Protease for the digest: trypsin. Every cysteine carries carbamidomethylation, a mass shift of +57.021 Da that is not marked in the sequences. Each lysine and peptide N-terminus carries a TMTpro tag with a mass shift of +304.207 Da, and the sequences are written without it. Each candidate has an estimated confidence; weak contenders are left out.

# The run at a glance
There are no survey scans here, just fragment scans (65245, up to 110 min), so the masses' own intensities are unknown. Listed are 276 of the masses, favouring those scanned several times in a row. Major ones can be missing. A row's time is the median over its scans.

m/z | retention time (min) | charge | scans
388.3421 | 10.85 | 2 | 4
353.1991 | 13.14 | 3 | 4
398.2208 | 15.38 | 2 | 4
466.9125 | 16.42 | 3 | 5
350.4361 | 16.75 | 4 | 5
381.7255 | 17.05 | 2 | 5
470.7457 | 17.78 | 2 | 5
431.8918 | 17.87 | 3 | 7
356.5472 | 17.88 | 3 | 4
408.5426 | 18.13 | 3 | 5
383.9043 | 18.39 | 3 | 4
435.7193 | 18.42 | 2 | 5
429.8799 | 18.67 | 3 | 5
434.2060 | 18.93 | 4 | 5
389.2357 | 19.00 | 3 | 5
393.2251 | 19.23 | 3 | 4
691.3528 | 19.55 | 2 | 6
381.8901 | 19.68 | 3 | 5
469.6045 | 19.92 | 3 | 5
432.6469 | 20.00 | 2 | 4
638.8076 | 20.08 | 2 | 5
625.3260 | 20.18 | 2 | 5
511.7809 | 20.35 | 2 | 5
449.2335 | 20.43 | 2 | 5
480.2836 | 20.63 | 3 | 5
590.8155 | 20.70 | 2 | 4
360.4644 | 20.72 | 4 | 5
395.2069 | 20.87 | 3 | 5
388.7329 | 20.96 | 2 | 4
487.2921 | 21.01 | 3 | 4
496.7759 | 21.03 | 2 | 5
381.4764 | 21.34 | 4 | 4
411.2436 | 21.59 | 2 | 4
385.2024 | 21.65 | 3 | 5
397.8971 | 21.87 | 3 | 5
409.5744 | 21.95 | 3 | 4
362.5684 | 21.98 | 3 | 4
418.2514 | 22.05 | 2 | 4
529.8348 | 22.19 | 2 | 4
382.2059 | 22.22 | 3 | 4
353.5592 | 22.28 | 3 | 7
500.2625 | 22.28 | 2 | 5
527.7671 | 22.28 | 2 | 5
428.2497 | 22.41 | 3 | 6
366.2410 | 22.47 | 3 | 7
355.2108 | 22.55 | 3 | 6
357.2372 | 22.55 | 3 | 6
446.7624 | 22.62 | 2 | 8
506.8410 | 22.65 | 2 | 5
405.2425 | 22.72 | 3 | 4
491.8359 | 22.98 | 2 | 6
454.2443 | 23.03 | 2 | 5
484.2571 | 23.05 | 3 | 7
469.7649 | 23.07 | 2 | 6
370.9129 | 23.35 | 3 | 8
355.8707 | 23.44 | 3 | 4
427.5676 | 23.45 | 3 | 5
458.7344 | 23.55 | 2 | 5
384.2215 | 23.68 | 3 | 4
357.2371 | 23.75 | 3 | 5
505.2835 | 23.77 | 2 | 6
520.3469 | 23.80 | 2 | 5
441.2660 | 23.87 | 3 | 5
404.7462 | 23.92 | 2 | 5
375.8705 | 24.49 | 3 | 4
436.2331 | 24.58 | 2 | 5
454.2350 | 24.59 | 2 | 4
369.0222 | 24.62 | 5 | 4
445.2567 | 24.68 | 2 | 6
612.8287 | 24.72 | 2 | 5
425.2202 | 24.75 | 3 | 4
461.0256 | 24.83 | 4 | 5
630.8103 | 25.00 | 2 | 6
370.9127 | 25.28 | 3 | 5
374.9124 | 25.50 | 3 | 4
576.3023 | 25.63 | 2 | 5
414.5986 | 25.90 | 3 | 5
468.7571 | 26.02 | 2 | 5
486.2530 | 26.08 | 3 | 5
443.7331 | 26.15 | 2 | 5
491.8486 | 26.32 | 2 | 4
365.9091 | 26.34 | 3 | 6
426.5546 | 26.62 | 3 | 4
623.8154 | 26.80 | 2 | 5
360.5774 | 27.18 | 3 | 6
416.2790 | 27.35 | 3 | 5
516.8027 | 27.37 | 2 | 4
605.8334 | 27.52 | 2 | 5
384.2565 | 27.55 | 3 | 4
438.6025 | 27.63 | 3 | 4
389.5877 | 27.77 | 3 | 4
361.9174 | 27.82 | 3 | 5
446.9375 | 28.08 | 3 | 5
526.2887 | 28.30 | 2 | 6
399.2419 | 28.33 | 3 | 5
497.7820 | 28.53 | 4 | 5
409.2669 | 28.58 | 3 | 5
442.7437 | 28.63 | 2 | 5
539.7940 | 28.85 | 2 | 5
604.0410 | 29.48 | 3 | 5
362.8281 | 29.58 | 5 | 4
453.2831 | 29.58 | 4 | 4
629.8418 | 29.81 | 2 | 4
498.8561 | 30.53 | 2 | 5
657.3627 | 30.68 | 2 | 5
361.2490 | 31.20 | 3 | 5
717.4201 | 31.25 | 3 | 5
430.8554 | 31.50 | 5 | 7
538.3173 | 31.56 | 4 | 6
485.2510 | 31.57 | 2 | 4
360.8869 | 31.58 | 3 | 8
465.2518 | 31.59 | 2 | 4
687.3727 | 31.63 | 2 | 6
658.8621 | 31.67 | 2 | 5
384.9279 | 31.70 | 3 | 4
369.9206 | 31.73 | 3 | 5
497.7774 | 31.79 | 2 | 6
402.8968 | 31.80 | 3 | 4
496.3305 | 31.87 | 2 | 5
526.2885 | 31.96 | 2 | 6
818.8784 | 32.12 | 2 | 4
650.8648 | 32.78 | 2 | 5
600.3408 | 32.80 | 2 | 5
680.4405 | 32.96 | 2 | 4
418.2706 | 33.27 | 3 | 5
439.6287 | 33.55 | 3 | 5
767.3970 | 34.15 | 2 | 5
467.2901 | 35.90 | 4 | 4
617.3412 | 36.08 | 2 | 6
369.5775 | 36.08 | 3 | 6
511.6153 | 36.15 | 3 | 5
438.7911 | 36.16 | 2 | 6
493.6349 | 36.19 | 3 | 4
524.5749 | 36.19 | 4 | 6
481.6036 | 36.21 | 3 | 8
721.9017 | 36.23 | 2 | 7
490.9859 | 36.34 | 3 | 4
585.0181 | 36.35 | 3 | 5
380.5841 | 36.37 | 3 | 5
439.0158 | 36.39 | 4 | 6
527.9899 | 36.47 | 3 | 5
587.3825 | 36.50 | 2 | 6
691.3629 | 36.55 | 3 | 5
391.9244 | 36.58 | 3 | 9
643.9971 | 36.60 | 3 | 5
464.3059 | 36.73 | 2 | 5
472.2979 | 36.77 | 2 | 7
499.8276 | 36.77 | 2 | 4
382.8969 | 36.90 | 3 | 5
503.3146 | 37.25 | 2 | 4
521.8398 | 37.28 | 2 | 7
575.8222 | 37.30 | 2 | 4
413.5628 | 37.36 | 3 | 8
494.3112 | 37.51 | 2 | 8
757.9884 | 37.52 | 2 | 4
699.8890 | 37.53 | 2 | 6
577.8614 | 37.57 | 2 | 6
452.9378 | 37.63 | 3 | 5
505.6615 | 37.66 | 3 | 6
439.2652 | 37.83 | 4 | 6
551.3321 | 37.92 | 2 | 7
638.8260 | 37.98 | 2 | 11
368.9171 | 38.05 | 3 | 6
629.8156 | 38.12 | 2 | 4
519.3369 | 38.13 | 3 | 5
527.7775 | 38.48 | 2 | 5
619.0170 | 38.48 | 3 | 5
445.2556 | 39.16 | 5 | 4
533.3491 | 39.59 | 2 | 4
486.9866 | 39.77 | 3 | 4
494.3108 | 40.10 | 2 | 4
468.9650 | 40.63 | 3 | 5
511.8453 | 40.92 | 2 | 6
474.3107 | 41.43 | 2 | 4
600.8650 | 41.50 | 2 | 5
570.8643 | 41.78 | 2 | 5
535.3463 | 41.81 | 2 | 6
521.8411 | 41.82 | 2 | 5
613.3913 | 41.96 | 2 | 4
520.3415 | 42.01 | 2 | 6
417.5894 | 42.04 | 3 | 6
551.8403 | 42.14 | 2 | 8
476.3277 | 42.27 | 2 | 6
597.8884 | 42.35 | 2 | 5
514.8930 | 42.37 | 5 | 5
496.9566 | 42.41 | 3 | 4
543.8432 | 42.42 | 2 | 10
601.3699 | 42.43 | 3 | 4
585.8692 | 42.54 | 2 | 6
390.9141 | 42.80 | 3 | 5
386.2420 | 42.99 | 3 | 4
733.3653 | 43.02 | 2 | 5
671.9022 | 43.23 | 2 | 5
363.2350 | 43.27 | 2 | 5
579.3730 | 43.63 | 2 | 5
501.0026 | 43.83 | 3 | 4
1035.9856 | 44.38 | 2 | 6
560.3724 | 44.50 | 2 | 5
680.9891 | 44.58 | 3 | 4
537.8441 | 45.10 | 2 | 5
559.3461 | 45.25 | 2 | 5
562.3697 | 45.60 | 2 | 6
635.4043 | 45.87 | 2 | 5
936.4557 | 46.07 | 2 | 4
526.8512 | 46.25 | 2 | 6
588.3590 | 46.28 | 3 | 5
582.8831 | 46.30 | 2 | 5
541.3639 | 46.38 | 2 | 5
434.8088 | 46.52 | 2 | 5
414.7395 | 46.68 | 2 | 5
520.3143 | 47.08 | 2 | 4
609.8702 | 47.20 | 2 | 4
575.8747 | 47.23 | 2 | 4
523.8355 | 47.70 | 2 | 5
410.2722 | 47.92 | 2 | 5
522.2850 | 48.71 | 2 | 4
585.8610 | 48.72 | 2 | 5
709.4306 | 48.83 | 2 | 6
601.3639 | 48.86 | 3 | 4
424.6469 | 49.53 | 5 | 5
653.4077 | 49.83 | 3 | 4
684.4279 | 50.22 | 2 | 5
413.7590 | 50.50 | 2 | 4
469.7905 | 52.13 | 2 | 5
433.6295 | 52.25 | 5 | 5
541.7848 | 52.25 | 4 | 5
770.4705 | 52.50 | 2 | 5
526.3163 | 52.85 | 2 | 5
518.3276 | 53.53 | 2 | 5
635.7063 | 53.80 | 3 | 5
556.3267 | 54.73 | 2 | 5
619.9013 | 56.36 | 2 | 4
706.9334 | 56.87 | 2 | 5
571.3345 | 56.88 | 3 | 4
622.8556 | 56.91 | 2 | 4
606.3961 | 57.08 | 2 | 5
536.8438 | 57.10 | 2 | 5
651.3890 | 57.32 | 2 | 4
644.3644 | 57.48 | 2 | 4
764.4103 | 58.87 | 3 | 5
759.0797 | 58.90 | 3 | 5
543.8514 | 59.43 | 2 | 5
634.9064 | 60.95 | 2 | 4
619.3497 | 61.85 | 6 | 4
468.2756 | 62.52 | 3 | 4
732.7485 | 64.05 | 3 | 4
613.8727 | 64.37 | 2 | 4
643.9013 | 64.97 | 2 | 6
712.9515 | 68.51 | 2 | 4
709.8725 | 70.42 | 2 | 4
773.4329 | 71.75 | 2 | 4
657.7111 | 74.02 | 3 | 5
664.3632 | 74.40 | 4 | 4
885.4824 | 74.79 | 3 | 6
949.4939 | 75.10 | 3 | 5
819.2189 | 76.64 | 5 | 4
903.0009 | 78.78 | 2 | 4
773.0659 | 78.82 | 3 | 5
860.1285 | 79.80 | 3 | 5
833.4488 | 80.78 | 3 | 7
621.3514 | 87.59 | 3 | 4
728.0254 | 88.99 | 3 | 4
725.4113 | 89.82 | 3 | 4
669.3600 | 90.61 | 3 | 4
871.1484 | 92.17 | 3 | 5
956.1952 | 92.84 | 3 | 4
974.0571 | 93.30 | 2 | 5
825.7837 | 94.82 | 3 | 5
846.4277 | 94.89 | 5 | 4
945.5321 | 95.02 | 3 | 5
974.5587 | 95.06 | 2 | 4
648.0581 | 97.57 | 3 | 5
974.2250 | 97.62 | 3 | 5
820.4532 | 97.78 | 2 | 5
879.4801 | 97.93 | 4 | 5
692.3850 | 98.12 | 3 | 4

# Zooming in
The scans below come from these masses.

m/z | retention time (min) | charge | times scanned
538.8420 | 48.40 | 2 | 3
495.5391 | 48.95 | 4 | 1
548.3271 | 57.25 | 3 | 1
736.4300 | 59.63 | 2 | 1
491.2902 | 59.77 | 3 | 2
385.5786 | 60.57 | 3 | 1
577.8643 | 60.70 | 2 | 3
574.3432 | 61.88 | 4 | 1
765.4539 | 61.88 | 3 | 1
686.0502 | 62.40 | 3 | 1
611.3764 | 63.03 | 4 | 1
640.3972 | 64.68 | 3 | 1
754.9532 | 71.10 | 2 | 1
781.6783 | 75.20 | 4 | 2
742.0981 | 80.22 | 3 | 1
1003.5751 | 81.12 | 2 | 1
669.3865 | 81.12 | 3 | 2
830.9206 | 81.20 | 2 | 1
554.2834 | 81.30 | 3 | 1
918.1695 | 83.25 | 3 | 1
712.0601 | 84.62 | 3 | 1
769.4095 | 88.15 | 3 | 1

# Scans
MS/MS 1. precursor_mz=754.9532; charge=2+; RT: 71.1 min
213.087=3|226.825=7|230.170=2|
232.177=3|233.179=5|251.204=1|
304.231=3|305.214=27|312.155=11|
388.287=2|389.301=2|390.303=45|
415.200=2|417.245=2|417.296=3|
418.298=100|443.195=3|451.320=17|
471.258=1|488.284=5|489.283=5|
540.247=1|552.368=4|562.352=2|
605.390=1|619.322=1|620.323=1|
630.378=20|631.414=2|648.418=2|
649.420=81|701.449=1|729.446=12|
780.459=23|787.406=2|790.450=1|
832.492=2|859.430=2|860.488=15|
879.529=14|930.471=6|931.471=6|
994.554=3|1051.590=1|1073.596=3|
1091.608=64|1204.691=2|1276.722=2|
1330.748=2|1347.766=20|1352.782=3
Annotated peaks: 213.087: internal PD | 305.214: cleaved tag | 312.155: internal PDV | 390.303: a1 | 418.298: b1 | 443.195: internal PDVM | 451.320: y1 | 540.247: internal PDVMP | 552.368: y2 | 630.378: b3 | 631.414: y3-H2O | 649.420: y3 | 701.449: a4 | 729.446: b4 | 780.459: y4 | 832.492: a5 | 860.488: b5 | 879.529: y5 | 994.554: y6 | 1073.596: y7-H2O | 1091.608: y7
Rank 1: IPDVMPTK
Confidence: 0.99

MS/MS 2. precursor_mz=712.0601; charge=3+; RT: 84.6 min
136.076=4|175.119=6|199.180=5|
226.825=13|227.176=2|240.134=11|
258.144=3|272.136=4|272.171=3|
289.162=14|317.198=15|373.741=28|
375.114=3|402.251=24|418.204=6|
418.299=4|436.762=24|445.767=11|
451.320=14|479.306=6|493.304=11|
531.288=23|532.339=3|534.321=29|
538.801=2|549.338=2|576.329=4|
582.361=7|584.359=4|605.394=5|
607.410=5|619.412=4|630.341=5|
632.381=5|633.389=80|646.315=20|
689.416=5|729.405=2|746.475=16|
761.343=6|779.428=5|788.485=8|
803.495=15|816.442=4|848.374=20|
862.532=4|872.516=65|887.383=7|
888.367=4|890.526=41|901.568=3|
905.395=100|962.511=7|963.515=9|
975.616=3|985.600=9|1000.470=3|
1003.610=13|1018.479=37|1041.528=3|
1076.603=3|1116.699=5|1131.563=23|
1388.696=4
Annotated peaks: 175.119: y1 | 199.180: internal IL-CO | 227.176: internal IL | 240.134: internal IGS-H2O | 258.144: internal IGS | 272.136: y2-NH3 | 289.162: y2 | 375.114: internal GSDD | 418.204: y3 | 531.288: y4 | 534.321: b2 | 605.394: a3 | 633.389: b3 | 646.315: y5 | 746.475: b4 | 761.343: y6 | 803.495: b5 | 848.374: y7 | 862.532: a6 | 872.516: b6-H2O | 887.383: y8-H2O | 888.367: y8-NH3 | 890.526: b6 | 905.395: y8 | 975.616: a7 | 985.600: b7-H2O | 1000.470: y9-H2O | 1003.610: b7 | 1018.479: y9 | 1116.699: b8 | 1131.563: y10 | 1388.696: y13
Rank 1: TQVIGSILLGSDDIENR
Confidence: 0.99

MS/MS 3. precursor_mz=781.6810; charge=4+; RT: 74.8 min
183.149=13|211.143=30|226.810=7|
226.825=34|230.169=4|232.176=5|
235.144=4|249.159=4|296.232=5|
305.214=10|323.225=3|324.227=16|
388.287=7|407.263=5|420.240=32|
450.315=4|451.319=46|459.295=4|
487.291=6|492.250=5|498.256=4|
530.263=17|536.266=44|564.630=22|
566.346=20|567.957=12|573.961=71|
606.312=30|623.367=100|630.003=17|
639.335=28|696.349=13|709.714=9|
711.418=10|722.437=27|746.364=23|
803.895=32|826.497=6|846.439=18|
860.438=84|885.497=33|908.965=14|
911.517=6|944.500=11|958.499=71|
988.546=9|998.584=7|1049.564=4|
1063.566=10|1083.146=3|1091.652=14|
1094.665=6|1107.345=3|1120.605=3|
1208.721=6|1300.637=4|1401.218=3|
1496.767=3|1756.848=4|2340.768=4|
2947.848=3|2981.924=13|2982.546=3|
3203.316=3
Annotated peaks: 183.149: internal LP-CO | 211.143: internal LP | 305.214: cleaved tag | 324.227: internal PLI | 407.263: internal LPVP | 420.240: b1 | 451.319: y1 | 487.291: internal PLIY | 498.256: b12 3+ | 536.266: b13 3+ | 566.346: y2 | 573.961: b14 3+ | 606.312: b15 3+ | 623.367: y3 | 639.335: b16 3+ | 696.349: b11 2+ | 722.437: y4 | 803.895: b13 2+ | 860.438: b14 2+ | 885.497: y5 | 908.965: b15 2+ | 958.499: b16 2+ | 998.584: y6 | 1063.566: b18 2+ | 1208.721: y8
Rank 1: DPATGQAHTAHTNLPVPLIYVGDK
Confidence: 0.99

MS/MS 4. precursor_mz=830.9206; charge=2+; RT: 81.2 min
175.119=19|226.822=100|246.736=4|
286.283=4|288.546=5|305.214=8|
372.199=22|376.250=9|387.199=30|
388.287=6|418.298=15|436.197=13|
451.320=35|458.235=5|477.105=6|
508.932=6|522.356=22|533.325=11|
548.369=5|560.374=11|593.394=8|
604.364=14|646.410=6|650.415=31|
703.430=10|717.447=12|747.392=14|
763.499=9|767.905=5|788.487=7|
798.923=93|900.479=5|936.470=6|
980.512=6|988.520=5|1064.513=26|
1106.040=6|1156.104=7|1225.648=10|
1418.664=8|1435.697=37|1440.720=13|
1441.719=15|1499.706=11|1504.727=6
Annotated peaks: 175.119: y1 | 305.214: cleaved tag | 372.199: y3-CH4SO | 418.298: b1 | 436.197: y3 | 533.325: b2 | 646.410: b3 | 703.430: b4 | 798.923: prec-CH4SO 2+ | 1064.513: y9-CH4SO | 1225.648: b8
Rank 1: LDLGMYLDM[Oxidation]NR
Confidence: 0.90

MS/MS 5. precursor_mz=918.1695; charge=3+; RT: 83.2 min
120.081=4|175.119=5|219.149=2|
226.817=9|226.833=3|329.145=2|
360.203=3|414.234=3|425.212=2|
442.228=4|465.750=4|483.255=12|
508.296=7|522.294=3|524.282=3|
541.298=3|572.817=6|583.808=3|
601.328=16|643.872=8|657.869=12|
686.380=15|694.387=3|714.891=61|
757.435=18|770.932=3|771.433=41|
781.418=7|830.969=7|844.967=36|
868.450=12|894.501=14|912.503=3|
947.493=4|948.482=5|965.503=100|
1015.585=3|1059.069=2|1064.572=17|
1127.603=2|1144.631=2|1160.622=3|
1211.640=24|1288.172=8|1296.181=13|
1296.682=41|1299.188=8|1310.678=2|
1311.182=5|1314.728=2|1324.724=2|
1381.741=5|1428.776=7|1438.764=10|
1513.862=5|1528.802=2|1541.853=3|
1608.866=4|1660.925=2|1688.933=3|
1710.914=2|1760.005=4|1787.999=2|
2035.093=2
Annotated peaks: 120.081: imm. F | 175.119: y1 | 329.145: internal PSSG | 360.203: b3 2+ | 425.212: y3 | 442.228: internal PSSGI | 465.750: b5 2+ | 483.255: y9 2+ | 522.294: b6 2+ | 524.282: y4 | 541.298: internal PSSGIV | 572.817: b7 2+ | 601.328: b8 2+ | 657.869: b9 2+ | 686.380: b10 2+ | 694.387: y6 | 714.891: b11 2+ | 771.433: b12 2+ | 781.418: y7 | 844.967: b13 2+ | 868.450: y8 | 894.501: b14 2+ | 947.493: y9-H2O | 948.482: y9-NH3 | 965.503: y9 | 1064.572: y10 | 1127.603: b7-NH3 | 1144.631: b7 | 1211.640: y11 | 1314.728: b9 | 1324.724: y12 | 1381.741: y13 | 1428.776: b11 | 1438.764: y14 | 1513.862: a12 | 1541.853: b12 | 1608.866: y16 | 1660.925: a13 | 1688.933: b13 | 1760.005: a14 | 1787.999: b14
Rank 1: EREPNITGLGGIFVPSSGIVSYR
Confidence: 0.99

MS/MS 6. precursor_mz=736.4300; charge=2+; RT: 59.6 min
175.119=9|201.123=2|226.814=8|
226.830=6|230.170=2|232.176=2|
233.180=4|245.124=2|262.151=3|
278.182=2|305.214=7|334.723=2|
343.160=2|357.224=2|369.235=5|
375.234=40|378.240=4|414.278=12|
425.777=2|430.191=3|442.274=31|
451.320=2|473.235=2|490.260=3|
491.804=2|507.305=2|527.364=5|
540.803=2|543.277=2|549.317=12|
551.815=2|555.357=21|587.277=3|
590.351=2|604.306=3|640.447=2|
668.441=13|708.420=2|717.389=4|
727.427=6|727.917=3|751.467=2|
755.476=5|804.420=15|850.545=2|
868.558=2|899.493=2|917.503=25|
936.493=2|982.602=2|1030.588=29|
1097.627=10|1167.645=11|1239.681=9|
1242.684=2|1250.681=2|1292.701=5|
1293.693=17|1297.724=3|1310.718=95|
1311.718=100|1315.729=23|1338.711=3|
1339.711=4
Annotated peaks: 175.119: y1 | 201.123: internal IS | 245.124: y2-NH3 | 262.151: y2 | 305.214: cleaved tag | 343.160: internal IND | 357.224: y3-H2O | 375.234: y3 | 414.278: a1 | 425.777: b5-H2O 2+ | 430.191: internal SIND | 442.274: b1 | 473.235: y4-NH3 | 490.260: y4 | 491.804: b6 2+ | 527.364: a2 | 540.803: b7-NH3 2+ | 549.317: b7 2+ | 555.357: b2 | 587.277: y5-NH3 | 604.306: y5 | 640.447: a3 | 668.441: b3 | 717.389: y6 | 727.427: prec-H2O 2+ | 727.917: prec-NH3 2+ | 755.476: b4 | 804.420: y7 | 850.545: b5-H2O | 868.558: b5 | 899.493: y8-H2O | 917.503: y8 | 982.602: b6 | 1030.588: y9 | 1097.627: b7
Rank 1: HIISINDLSR
Confidence: 0.99

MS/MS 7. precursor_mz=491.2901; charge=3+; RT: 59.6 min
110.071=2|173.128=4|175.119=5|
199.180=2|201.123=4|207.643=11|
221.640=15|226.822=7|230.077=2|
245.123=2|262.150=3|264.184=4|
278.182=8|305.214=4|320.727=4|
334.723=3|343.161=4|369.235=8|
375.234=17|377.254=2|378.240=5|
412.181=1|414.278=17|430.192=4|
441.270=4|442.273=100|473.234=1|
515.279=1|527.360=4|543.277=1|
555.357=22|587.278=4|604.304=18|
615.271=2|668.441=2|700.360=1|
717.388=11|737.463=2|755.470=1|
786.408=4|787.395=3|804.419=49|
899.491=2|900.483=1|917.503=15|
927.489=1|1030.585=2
Same neutral mass as scan 6, in a different charge state and at about the same time. The peaks in common include scan 6's y1, y2, y3, y5, y6, y7, y8 and y9.
Annotated peaks: 110.071: imm. H | 173.128: internal IS-CO | 175.119: y1 | 201.123: internal IS | 221.640: b1 2+ | 230.077: internal ND | 245.123: y2-NH3 | 262.150: y2 | 278.182: b2 2+ | 305.214: cleaved tag | 334.723: b3 2+ | 343.161: internal IND | 369.235: b4-H2O 2+ | 375.234: y3 | 378.240: b4 2+ | 414.278: a1 | 430.192: internal SIND | 442.273: b1 | 473.234: y4-NH3 | 527.360: a2 | 555.357: b2 | 587.278: y5-NH3 | 604.304: y5 | 668.441: b3 | 700.360: y6-NH3 | 717.388: y6 | 737.463: b4-H2O | 755.470: b4 | 786.408: y7-H2O | 787.395: y7-NH3 | 804.419: y7 | 899.491: y8-H2O | 900.483: y8-NH3 | 917.503: y8 | 1030.585: y9
Rank 1: HIISINDLSR
Confidence: 0.99

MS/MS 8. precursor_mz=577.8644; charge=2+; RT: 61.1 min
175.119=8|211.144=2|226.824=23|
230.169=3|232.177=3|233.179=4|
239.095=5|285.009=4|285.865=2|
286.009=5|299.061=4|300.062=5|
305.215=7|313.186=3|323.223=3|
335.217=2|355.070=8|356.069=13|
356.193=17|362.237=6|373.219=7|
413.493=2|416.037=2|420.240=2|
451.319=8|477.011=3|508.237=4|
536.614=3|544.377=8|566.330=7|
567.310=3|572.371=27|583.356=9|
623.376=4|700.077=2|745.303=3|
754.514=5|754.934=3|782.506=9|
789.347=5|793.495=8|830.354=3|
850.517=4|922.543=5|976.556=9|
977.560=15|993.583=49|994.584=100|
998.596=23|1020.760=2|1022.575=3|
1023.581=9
Annotated peaks: 175.119: y1 | 305.215: cleaved tag | 356.193: y3-NH3 | 362.237: b1 | 373.219: y3 | 544.377: a3 | 566.330: y5-NH3 | 572.371: b3 | 583.356: y5 | 754.514: a5 | 782.506: b5 | 793.495: y7
Rank 1: GPIPLPTR
Confidence: 0.90

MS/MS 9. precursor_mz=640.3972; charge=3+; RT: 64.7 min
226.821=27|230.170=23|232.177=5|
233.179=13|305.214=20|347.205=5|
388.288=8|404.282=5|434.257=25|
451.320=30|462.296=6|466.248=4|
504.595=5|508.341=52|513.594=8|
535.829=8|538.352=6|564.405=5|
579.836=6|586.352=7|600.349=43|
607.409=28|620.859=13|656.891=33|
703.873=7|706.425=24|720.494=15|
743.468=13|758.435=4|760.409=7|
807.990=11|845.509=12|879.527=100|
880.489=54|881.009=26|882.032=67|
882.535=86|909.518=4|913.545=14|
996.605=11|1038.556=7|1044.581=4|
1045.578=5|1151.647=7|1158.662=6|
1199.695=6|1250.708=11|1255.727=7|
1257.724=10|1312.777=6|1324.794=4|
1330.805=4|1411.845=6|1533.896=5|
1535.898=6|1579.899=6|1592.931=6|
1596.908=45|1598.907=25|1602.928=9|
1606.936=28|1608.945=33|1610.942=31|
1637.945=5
Annotated peaks: 305.214: cleaved tag | 434.257: b1 | 451.320: y1 | 462.296: b3 2+ | 508.341: y2 | 535.829: b4 2+ | 600.349: b5 2+ | 607.409: y3 | 656.891: b6 2+ | 706.425: b7 2+ | 720.494: y4 | 743.468: y8 2+ | 996.605: y6 | 1199.695: b5 | 1312.777: b6 | 1411.845: b7
Rank 1: EGKFELVGK
Confidence: 0.99

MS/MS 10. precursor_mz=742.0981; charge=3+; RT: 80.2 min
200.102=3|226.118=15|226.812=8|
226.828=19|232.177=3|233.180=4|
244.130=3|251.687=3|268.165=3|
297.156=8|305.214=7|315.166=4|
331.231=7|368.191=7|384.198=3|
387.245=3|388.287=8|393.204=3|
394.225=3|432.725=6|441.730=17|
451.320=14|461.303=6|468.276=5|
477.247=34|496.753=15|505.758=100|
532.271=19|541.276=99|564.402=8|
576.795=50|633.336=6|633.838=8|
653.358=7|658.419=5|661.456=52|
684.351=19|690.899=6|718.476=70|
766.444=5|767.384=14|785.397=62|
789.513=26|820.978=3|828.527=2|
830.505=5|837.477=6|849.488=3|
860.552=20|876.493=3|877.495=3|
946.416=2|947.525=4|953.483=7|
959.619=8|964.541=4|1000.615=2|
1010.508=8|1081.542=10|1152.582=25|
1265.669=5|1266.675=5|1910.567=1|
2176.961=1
Annotated peaks: 200.102: internal AGA | 226.118: internal PAG | 297.156: internal PAGA | 305.214: cleaved tag | 331.231: y3 2+ | 368.191: internal PAGAA | 468.276: b1 | 564.402: y2 | 658.419: internal AGPK | 661.456: y3 | 684.351: b3 | 718.476: y4 | 767.384: b4-H2O | 785.397: b4 | 789.513: y5 | 860.552: y6 | 953.483: b6 | 959.619: y7 | 1010.508: b7 | 1081.542: b8 | 1152.582: b9 | 1265.669: b10 | 1266.675: b10 isotope
Rank 1: YTDTPAGAALVAAGPKL
Confidence: 0.99

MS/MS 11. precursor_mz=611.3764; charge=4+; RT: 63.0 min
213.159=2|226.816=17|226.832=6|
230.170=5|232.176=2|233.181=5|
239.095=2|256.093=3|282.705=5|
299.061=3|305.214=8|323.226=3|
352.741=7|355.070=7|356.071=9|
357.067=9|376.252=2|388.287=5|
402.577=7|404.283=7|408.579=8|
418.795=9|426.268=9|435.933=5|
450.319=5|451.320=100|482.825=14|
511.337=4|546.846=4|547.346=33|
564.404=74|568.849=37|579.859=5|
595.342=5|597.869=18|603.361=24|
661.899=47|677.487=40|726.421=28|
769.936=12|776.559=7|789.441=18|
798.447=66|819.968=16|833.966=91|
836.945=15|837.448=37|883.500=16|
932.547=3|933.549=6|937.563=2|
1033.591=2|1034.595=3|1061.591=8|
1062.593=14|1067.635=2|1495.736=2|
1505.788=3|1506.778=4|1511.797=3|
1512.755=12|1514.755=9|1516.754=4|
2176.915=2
Annotated peaks: 213.159: internal VL | 282.705: y2 2+ | 305.214: cleaved tag | 404.283: b1 | 418.795: b2 2+ | 451.320: y1 | 482.825: b3 2+ | 511.337: b4 2+ | 564.404: y2 | 568.849: b5 2+ | 603.361: b6-H2O 2+ | 661.899: b7 2+ | 677.487: y3 | 726.421: b8 2+ | 769.936: b9 2+ | 776.559: y4 | 789.441: b10-H2O 2+ | 798.447: b10 2+ | 833.966: b11 2+ | 883.500: b12 2+
Rank 1: VKQGDSVESGAVLIK
Confidence: 0.99

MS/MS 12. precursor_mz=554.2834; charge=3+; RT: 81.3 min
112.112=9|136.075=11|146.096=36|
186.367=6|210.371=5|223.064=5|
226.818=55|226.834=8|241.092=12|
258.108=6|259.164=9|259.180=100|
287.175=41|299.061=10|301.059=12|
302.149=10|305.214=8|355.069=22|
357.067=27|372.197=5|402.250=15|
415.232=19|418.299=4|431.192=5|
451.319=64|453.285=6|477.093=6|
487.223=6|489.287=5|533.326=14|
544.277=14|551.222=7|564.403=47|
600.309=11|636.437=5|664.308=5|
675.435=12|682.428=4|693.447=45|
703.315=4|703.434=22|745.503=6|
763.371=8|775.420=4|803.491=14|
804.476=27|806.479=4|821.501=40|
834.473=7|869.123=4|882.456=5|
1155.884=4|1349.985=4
The same neutral mass as scan 4, at another charge and at about the same time. Shared peaks include scan 4's b1, b2 and b4.
Annotated peaks: 136.075: imm. Y | 305.214: cleaved tag | 372.197: y3-CH4SO | 418.299: b1 | 487.223: y4-CH4SO | 533.326: b2 | 551.222: y4 | 600.309: y5-CH4SO | 664.308: y5 | 675.435: a4 | 703.434: b4 | 763.371: y6-CH4SO | 806.479: a5 | 834.473: b5
Rank 1: LDLGMYLDM[Oxidation]NR
Confidence: 0.90

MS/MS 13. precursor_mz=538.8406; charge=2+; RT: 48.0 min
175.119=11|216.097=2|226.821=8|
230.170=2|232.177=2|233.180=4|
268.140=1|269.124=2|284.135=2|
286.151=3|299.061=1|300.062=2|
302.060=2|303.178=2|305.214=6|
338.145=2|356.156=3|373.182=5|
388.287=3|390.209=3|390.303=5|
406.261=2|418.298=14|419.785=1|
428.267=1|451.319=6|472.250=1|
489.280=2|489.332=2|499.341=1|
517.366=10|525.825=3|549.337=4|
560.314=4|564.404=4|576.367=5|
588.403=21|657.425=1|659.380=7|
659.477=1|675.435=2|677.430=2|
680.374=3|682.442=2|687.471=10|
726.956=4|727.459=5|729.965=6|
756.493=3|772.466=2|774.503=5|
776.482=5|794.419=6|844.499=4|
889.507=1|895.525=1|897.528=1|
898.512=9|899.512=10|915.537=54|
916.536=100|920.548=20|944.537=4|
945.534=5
Annotated peaks: 175.119: y1 | 286.151: y2-NH3 | 303.178: y2 | 305.214: cleaved tag | 373.182: y3-NH3 | 390.209: y3 | 390.303: a1 | 418.298: b1 | 472.250: y4-NH3 | 489.280: y4 | 517.366: b2 | 560.314: y5 | 588.403: b3 | 659.380: y6 | 659.477: a4 | 687.471: b4 | 756.493: b5-H2O | 774.503: b5
Rank 1: LVAVSQR
Confidence: 0.99

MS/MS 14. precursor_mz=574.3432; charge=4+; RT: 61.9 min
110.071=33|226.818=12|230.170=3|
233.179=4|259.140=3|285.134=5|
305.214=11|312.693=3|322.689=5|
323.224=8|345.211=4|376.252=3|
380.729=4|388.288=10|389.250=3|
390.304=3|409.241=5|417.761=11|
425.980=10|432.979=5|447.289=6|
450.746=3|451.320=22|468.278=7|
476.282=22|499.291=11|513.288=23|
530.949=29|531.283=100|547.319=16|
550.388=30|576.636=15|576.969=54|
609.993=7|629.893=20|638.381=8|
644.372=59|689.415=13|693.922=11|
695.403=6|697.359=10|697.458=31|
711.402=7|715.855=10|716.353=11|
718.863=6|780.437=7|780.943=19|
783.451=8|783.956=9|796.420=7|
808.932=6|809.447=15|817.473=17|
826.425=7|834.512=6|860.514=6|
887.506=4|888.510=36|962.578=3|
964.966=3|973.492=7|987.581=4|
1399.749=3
Annotated peaks: 305.214: cleaved tag | 451.320: y1 | 468.278: b1 | 550.388: y2 | 629.893: y9 2+ | 638.381: b3 | 693.922: y10 2+ | 695.403: b4 | 809.447: b5
Rank 1: YVAGNVQGVELRPGVK
Confidence: 0.90

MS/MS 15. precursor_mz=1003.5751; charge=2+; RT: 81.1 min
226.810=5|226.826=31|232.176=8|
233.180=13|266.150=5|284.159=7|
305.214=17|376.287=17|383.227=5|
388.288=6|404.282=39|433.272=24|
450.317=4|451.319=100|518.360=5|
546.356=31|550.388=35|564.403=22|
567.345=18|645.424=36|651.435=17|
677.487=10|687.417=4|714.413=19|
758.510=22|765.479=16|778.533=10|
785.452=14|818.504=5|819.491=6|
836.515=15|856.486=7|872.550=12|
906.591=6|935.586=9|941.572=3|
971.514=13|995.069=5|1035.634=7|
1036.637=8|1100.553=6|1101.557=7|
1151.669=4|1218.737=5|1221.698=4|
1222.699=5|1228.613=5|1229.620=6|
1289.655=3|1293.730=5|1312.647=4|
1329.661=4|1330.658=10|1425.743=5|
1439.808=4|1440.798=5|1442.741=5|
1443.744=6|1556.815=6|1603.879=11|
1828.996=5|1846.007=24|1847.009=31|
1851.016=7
Annotated peaks: 305.214: cleaved tag | 376.287: a1 | 404.282: b1 | 451.319: y1 | 564.403: y2 | 567.345: b2 | 677.487: y3 | 714.413: b3 | 778.533: y4 | 785.452: b4 | 856.486: b5 | 906.591: y5 | 971.514: b6 | 995.069: prec-NH3 2+ | 1035.634: y6 | 1036.637: y6 isotope | 1100.553: b7 | 1101.557: b7 isotope | 1221.698: y8 | 1222.699: y8 isotope | 1228.613: b8 | 1229.620: b8 isotope | 1329.661: b9 | 1439.808: y10 | 1442.741: b10 | 1443.744: b10 isotope
Rank 1: VYFAADEQTLLK
Confidence: 0.99

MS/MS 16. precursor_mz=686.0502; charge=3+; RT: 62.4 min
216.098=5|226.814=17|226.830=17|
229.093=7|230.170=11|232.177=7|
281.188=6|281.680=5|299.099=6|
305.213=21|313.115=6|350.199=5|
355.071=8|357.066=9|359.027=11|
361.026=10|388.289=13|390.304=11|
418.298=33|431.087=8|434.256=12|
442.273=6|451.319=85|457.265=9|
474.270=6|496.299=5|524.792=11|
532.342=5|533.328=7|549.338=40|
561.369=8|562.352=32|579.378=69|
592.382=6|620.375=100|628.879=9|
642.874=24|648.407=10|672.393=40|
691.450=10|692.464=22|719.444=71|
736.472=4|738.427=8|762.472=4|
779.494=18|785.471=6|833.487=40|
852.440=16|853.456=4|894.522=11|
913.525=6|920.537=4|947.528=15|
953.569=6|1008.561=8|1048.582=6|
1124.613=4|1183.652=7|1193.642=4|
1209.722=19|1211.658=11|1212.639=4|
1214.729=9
Annotated peaks: 216.098: internal NT | 229.093: internal NN | 281.680: y2-NH3 2+ | 305.213: cleaved tag | 390.304: a1 | 418.298: b1 | 451.319: y1 | 549.338: b2 | 561.369: y2-H2O | 562.352: y2-NH3 | 579.378: y2 | 592.382: a3 | 620.375: b3 | 691.450: a4 | 692.464: y3 | 719.444: b4 | 762.472: y4-NH3 | 779.494: y4 | 833.487: b5 | 894.522: y5 | 947.528: b6 | 1008.561: y6 | 1048.582: b7
Rank 1: IMAVNNTNDSLQK
Confidence: 0.99
Apparently also in the isolation window: VMIHQPLGGYQGQATDIEIHAR (4+), giving 496.299: y4 | 648.407: b3 | 738.427: y6 | 853.456: y7 | 913.525: b5

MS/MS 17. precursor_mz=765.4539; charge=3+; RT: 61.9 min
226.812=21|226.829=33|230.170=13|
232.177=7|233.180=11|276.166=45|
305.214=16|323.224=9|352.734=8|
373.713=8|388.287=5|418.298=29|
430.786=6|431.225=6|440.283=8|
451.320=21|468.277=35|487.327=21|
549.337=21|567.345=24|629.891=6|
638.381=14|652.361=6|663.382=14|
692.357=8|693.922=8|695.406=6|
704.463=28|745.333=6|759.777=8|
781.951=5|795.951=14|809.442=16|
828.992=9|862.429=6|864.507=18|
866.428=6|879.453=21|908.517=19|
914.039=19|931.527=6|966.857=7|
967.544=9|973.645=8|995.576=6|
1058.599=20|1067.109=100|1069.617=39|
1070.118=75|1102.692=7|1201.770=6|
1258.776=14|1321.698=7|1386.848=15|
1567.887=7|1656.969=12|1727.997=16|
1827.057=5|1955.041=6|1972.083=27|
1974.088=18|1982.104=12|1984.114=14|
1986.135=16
The same neutral mass as scan 14, in a different charge state and at about the same time. Shared peaks include scan 14's b1, b3, b4, b5, y1, y9 2+ and y10 2+.
Annotated peaks: 305.214: cleaved tag | 352.734: y4 2+ | 430.786: y5 2+ | 440.283: a1 | 451.320: y1 | 468.277: b1 | 487.327: y6 2+ | 549.337: b2-H2O | 567.345: b2 | 629.891: y9 2+ | 638.381: b3 | 693.922: y10 2+ | 695.406: b4 | 704.463: y4 | 759.777: prec-NH3 3+ | 795.951: b12 2+ | 809.442: b5 | 828.992: y13 2+ | 864.507: y14 2+ | 908.517: b6 | 914.039: y15 2+ | 973.645: y6 | 1102.692: y7 | 1201.770: y8 | 1258.776: y9 | 1321.698: b10 | 1386.848: y10 | 1656.969: y13 | 1727.997: y14 | 1827.057: y15
Rank 1: YVAGNVQGVELRPGVK
Confidence: 0.99

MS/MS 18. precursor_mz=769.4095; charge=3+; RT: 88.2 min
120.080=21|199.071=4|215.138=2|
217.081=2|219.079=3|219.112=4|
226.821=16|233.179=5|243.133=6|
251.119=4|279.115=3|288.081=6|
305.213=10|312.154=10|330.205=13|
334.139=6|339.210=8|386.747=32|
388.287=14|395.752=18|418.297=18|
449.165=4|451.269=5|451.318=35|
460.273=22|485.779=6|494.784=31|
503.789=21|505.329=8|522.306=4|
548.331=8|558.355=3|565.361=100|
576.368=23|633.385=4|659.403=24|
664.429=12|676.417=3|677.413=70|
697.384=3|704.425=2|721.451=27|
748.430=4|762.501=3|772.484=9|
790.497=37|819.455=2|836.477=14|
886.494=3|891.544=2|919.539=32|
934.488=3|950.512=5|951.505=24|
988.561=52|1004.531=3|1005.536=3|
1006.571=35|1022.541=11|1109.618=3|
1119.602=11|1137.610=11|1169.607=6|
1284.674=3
Annotated peaks: 120.080: imm. F | 199.071: internal ES-H2O | 215.138: internal TL | 217.081: internal ES | 219.079: internal SM | 219.112: internal FA | 243.133: internal LE | 251.119: internal MF-CO | 279.115: internal MF | 288.081: internal DDG | 305.213: cleaved tag | 334.139: internal FAD | 418.297: b1 | 449.165: internal FADD | 451.318: y1 | 505.329: b2 | 548.331: y2-NH3 | 558.355: b3-H2O | 565.361: y2 | 576.368: b3 | 659.403: b4-H2O | 664.429: y3 | 677.413: b4 | 704.425: y4-NH3 | 721.451: y4 | 762.501: a5 | 772.484: b5-H2O | 790.497: b5 | 819.455: y5-NH3 | 836.477: y5 | 891.544: a6 | 919.539: b6 | 951.505: y6 | 988.561: b7-H2O | 1004.531: y7-H2O | 1005.536: y7-H2O isotope | 1006.571: b7 | 1022.541: y7 | 1109.618: a8 | 1119.602: b8-H2O | 1137.610: b8 | 1169.607: y8 | 1284.674: b9
Rank 1: LSATLESMFADDGVNK
Confidence: 0.99

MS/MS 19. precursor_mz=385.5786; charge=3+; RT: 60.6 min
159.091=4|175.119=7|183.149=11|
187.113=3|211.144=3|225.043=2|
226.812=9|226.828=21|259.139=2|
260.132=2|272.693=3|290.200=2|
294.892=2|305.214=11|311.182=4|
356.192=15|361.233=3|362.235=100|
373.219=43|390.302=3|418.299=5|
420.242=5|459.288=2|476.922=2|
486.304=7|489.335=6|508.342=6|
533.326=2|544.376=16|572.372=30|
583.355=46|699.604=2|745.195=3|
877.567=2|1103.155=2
Same neutral mass as scan 8, in a different charge state. The peaks in common include scan 8's b1, b3, y1, y3 and y5.
Annotated peaks: 175.119: y1 | 183.149: internal PI-CO | 187.113: y3 2+ | 211.144: internal PI | 259.139: y2-NH3 | 305.214: cleaved tag | 356.192: y3-NH3 | 362.235: b1 | 373.219: y3 | 459.288: b2 | 486.304: y4 | 544.376: a3 | 572.372: b3 | 583.355: y5
Rank 1: GPIPLPTR
Confidence: 0.99

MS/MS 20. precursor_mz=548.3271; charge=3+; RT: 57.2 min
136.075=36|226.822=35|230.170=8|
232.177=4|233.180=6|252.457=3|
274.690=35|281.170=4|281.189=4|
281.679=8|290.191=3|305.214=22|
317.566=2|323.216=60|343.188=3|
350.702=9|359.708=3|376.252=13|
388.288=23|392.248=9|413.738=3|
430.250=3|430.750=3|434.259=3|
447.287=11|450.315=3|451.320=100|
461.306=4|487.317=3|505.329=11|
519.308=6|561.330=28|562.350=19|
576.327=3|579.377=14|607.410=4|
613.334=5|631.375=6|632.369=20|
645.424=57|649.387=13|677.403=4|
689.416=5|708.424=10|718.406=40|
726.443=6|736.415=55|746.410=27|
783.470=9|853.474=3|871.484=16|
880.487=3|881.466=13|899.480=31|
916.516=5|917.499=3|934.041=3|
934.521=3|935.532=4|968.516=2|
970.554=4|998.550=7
Annotated peaks: 136.075: imm. Y | 274.690: y2 2+ | 305.214: cleaved tag | 323.216: y3 2+ | 392.248: b1 | 451.320: y1 | 487.317: b2-H2O | 505.329: b2 | 562.350: b3 | 631.375: b4-H2O | 645.424: y3 | 649.387: b4 | 708.424: a5 | 718.406: b5-H2O | 736.415: b5 | 871.484: a6 | 881.466: b6-H2O | 899.480: b6 | 970.554: a7 | 998.550: b7
Rank 1: SLGSSYVPPK
Confidence: 0.99
Apparently also in the isolation window: AANANLGFQK (3+), giving 447.287: b2 | 561.330: b3 | 579.377: y2 | 632.369: b4 | 726.443: y3 | 746.410: b5 | 783.470: y4 | 916.516: b7

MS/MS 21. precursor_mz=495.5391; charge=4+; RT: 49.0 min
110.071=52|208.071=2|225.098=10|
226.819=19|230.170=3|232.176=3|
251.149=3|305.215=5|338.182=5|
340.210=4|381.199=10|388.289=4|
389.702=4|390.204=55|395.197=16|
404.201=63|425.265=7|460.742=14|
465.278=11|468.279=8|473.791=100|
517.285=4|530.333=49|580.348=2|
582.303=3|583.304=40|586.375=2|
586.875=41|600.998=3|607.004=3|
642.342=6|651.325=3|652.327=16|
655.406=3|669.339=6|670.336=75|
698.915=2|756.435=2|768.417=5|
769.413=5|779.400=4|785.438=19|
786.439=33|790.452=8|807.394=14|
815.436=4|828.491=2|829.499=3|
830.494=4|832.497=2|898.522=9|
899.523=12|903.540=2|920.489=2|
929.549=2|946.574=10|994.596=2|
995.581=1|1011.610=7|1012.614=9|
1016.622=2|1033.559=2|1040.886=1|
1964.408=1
Annotated peaks: 110.071: imm. H | 225.098: internal SH | 251.149: internal HL | 305.215: cleaved tag | 338.182: internal SHL | 395.197: b4-H2O 2+ | 404.201: b4 2+ | 425.265: y5 2+ | 460.742: b5 2+ | 465.278: y6-NH3 2+ | 468.279: b1 | 473.791: y6 2+ | 517.285: b6 2+ | 530.333: y7 2+ | 583.304: b2 | 586.875: y8 2+ | 642.342: a3 | 652.327: b3-H2O | 655.406: y9 2+ | 670.336: b3 | 698.915: y10 2+ | 756.435: y11 2+ | 779.400: a4 | 807.394: b4 | 832.497: y5-NH3 | 929.549: y6-NH3 | 946.574: y6 | 1033.559: b6
Rank 1: YDSHLLPGGQKR
Confidence: 0.99

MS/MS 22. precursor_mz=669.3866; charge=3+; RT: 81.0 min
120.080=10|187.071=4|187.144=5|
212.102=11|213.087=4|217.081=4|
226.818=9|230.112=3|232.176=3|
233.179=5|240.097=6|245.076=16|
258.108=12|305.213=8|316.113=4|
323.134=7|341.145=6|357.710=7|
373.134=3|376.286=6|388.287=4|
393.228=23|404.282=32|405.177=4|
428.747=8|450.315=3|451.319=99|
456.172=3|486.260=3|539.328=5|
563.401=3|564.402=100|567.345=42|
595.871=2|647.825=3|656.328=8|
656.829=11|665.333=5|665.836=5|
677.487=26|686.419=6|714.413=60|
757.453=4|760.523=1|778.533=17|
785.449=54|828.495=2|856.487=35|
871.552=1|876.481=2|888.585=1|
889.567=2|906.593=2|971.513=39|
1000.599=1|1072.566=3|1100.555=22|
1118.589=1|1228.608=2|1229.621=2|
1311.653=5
Same neutral mass as scan 15, in a different charge state and at about the same time. Recurring here: that scan's b6, b7, b8, y1, y2, y3, y4 and y5.
Annotated peaks: 120.080: imm. F | 187.071: internal AD | 212.102: internal QT-H2O | 217.081: internal DE-CO | 230.112: internal QT | 240.097: internal EQ-H2O | 245.076: internal DE | 258.108: internal EQ | 305.213: cleaved tag | 316.113: internal ADE | 373.134: internal DEQ | 376.286: a1 | 404.282: b1 | 405.177: internal FAAD | 451.319: y1 | 564.402: y2 | 567.345: b2 | 677.487: y3 | 686.419: a3 | 714.413: b3 | 757.453: a4 | 760.523: y4-H2O | 778.533: y4 | 785.449: b4 | 828.495: a5 | 856.487: b5 | 888.585: y5-H2O | 889.567: y5-NH3 | 906.593: y5 | 971.513: b6 | 1072.566: a7 | 1100.555: b7 | 1228.608: b8 | 1229.621: b8 isotope | 1311.653: b9-H2O
Rank 1: VYFAADEQTLLK
Confidence: 0.99

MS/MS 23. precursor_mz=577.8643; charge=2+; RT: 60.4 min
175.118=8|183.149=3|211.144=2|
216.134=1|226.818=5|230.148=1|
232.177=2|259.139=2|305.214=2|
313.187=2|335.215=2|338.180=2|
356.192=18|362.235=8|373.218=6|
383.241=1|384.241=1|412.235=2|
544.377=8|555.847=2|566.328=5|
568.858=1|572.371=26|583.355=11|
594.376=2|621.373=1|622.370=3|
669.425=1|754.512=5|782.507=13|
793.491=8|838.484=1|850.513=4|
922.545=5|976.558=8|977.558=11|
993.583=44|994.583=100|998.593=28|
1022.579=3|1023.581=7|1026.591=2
Same neutral mass as scan 19, in a different charge state and at about the same time. Shared peaks include that scan's b1, b3, y1, y3 and y5.
Annotated peaks: 175.118: y1 | 259.139: y2-NH3 | 305.214: cleaved tag | 356.192: y3-NH3 | 362.235: b1 | 373.218: y3 | 544.377: a3 | 566.328: y5-NH3 | 568.858: prec-H2O 2+ | 572.371: b3 | 583.355: y5 | 669.425: b4 | 754.512: a5 | 782.507: b5 | 793.491: y7
Rank 1: GPIPLPTR
Confidence: 0.99

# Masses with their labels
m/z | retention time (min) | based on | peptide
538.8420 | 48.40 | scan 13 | LVAVSQR
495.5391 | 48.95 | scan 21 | YDSHLLPGGQKR
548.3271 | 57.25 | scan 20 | SLGSSYVPPK
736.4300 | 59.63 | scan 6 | HIISINDLSR
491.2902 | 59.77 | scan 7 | HIISINDLSR
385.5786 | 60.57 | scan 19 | GPIPLPTR
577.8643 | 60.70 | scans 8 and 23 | GPIPLPTR
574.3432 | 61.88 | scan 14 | YVAGNVQGVELRPGVK
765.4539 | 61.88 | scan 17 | YVAGNVQGVELRPGVK
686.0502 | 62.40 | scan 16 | IMAVNNTNDSLQK
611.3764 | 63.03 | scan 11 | VKQGDSVESGAVLIK
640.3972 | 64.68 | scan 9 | EGKFELVGK
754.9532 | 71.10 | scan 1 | IPDVMPTK
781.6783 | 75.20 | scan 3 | DPATGQAHTAHTNLPVPLIYVGDK
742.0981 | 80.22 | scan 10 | YTDTPAGAALVAAGPKL
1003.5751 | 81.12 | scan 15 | VYFAADEQTLLK
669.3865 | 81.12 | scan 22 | VYFAADEQTLLK
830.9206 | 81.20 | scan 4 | LDLGMYLDM[Oxidation]NR
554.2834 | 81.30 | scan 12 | LDLGMYLDM[Oxidation]NR
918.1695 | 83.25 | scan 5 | EREPNITGLGGIFVPSSGIVSYR
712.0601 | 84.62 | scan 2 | TQVIGSILLGSDDIENR
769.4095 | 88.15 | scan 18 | LSATLESMFADDGVNK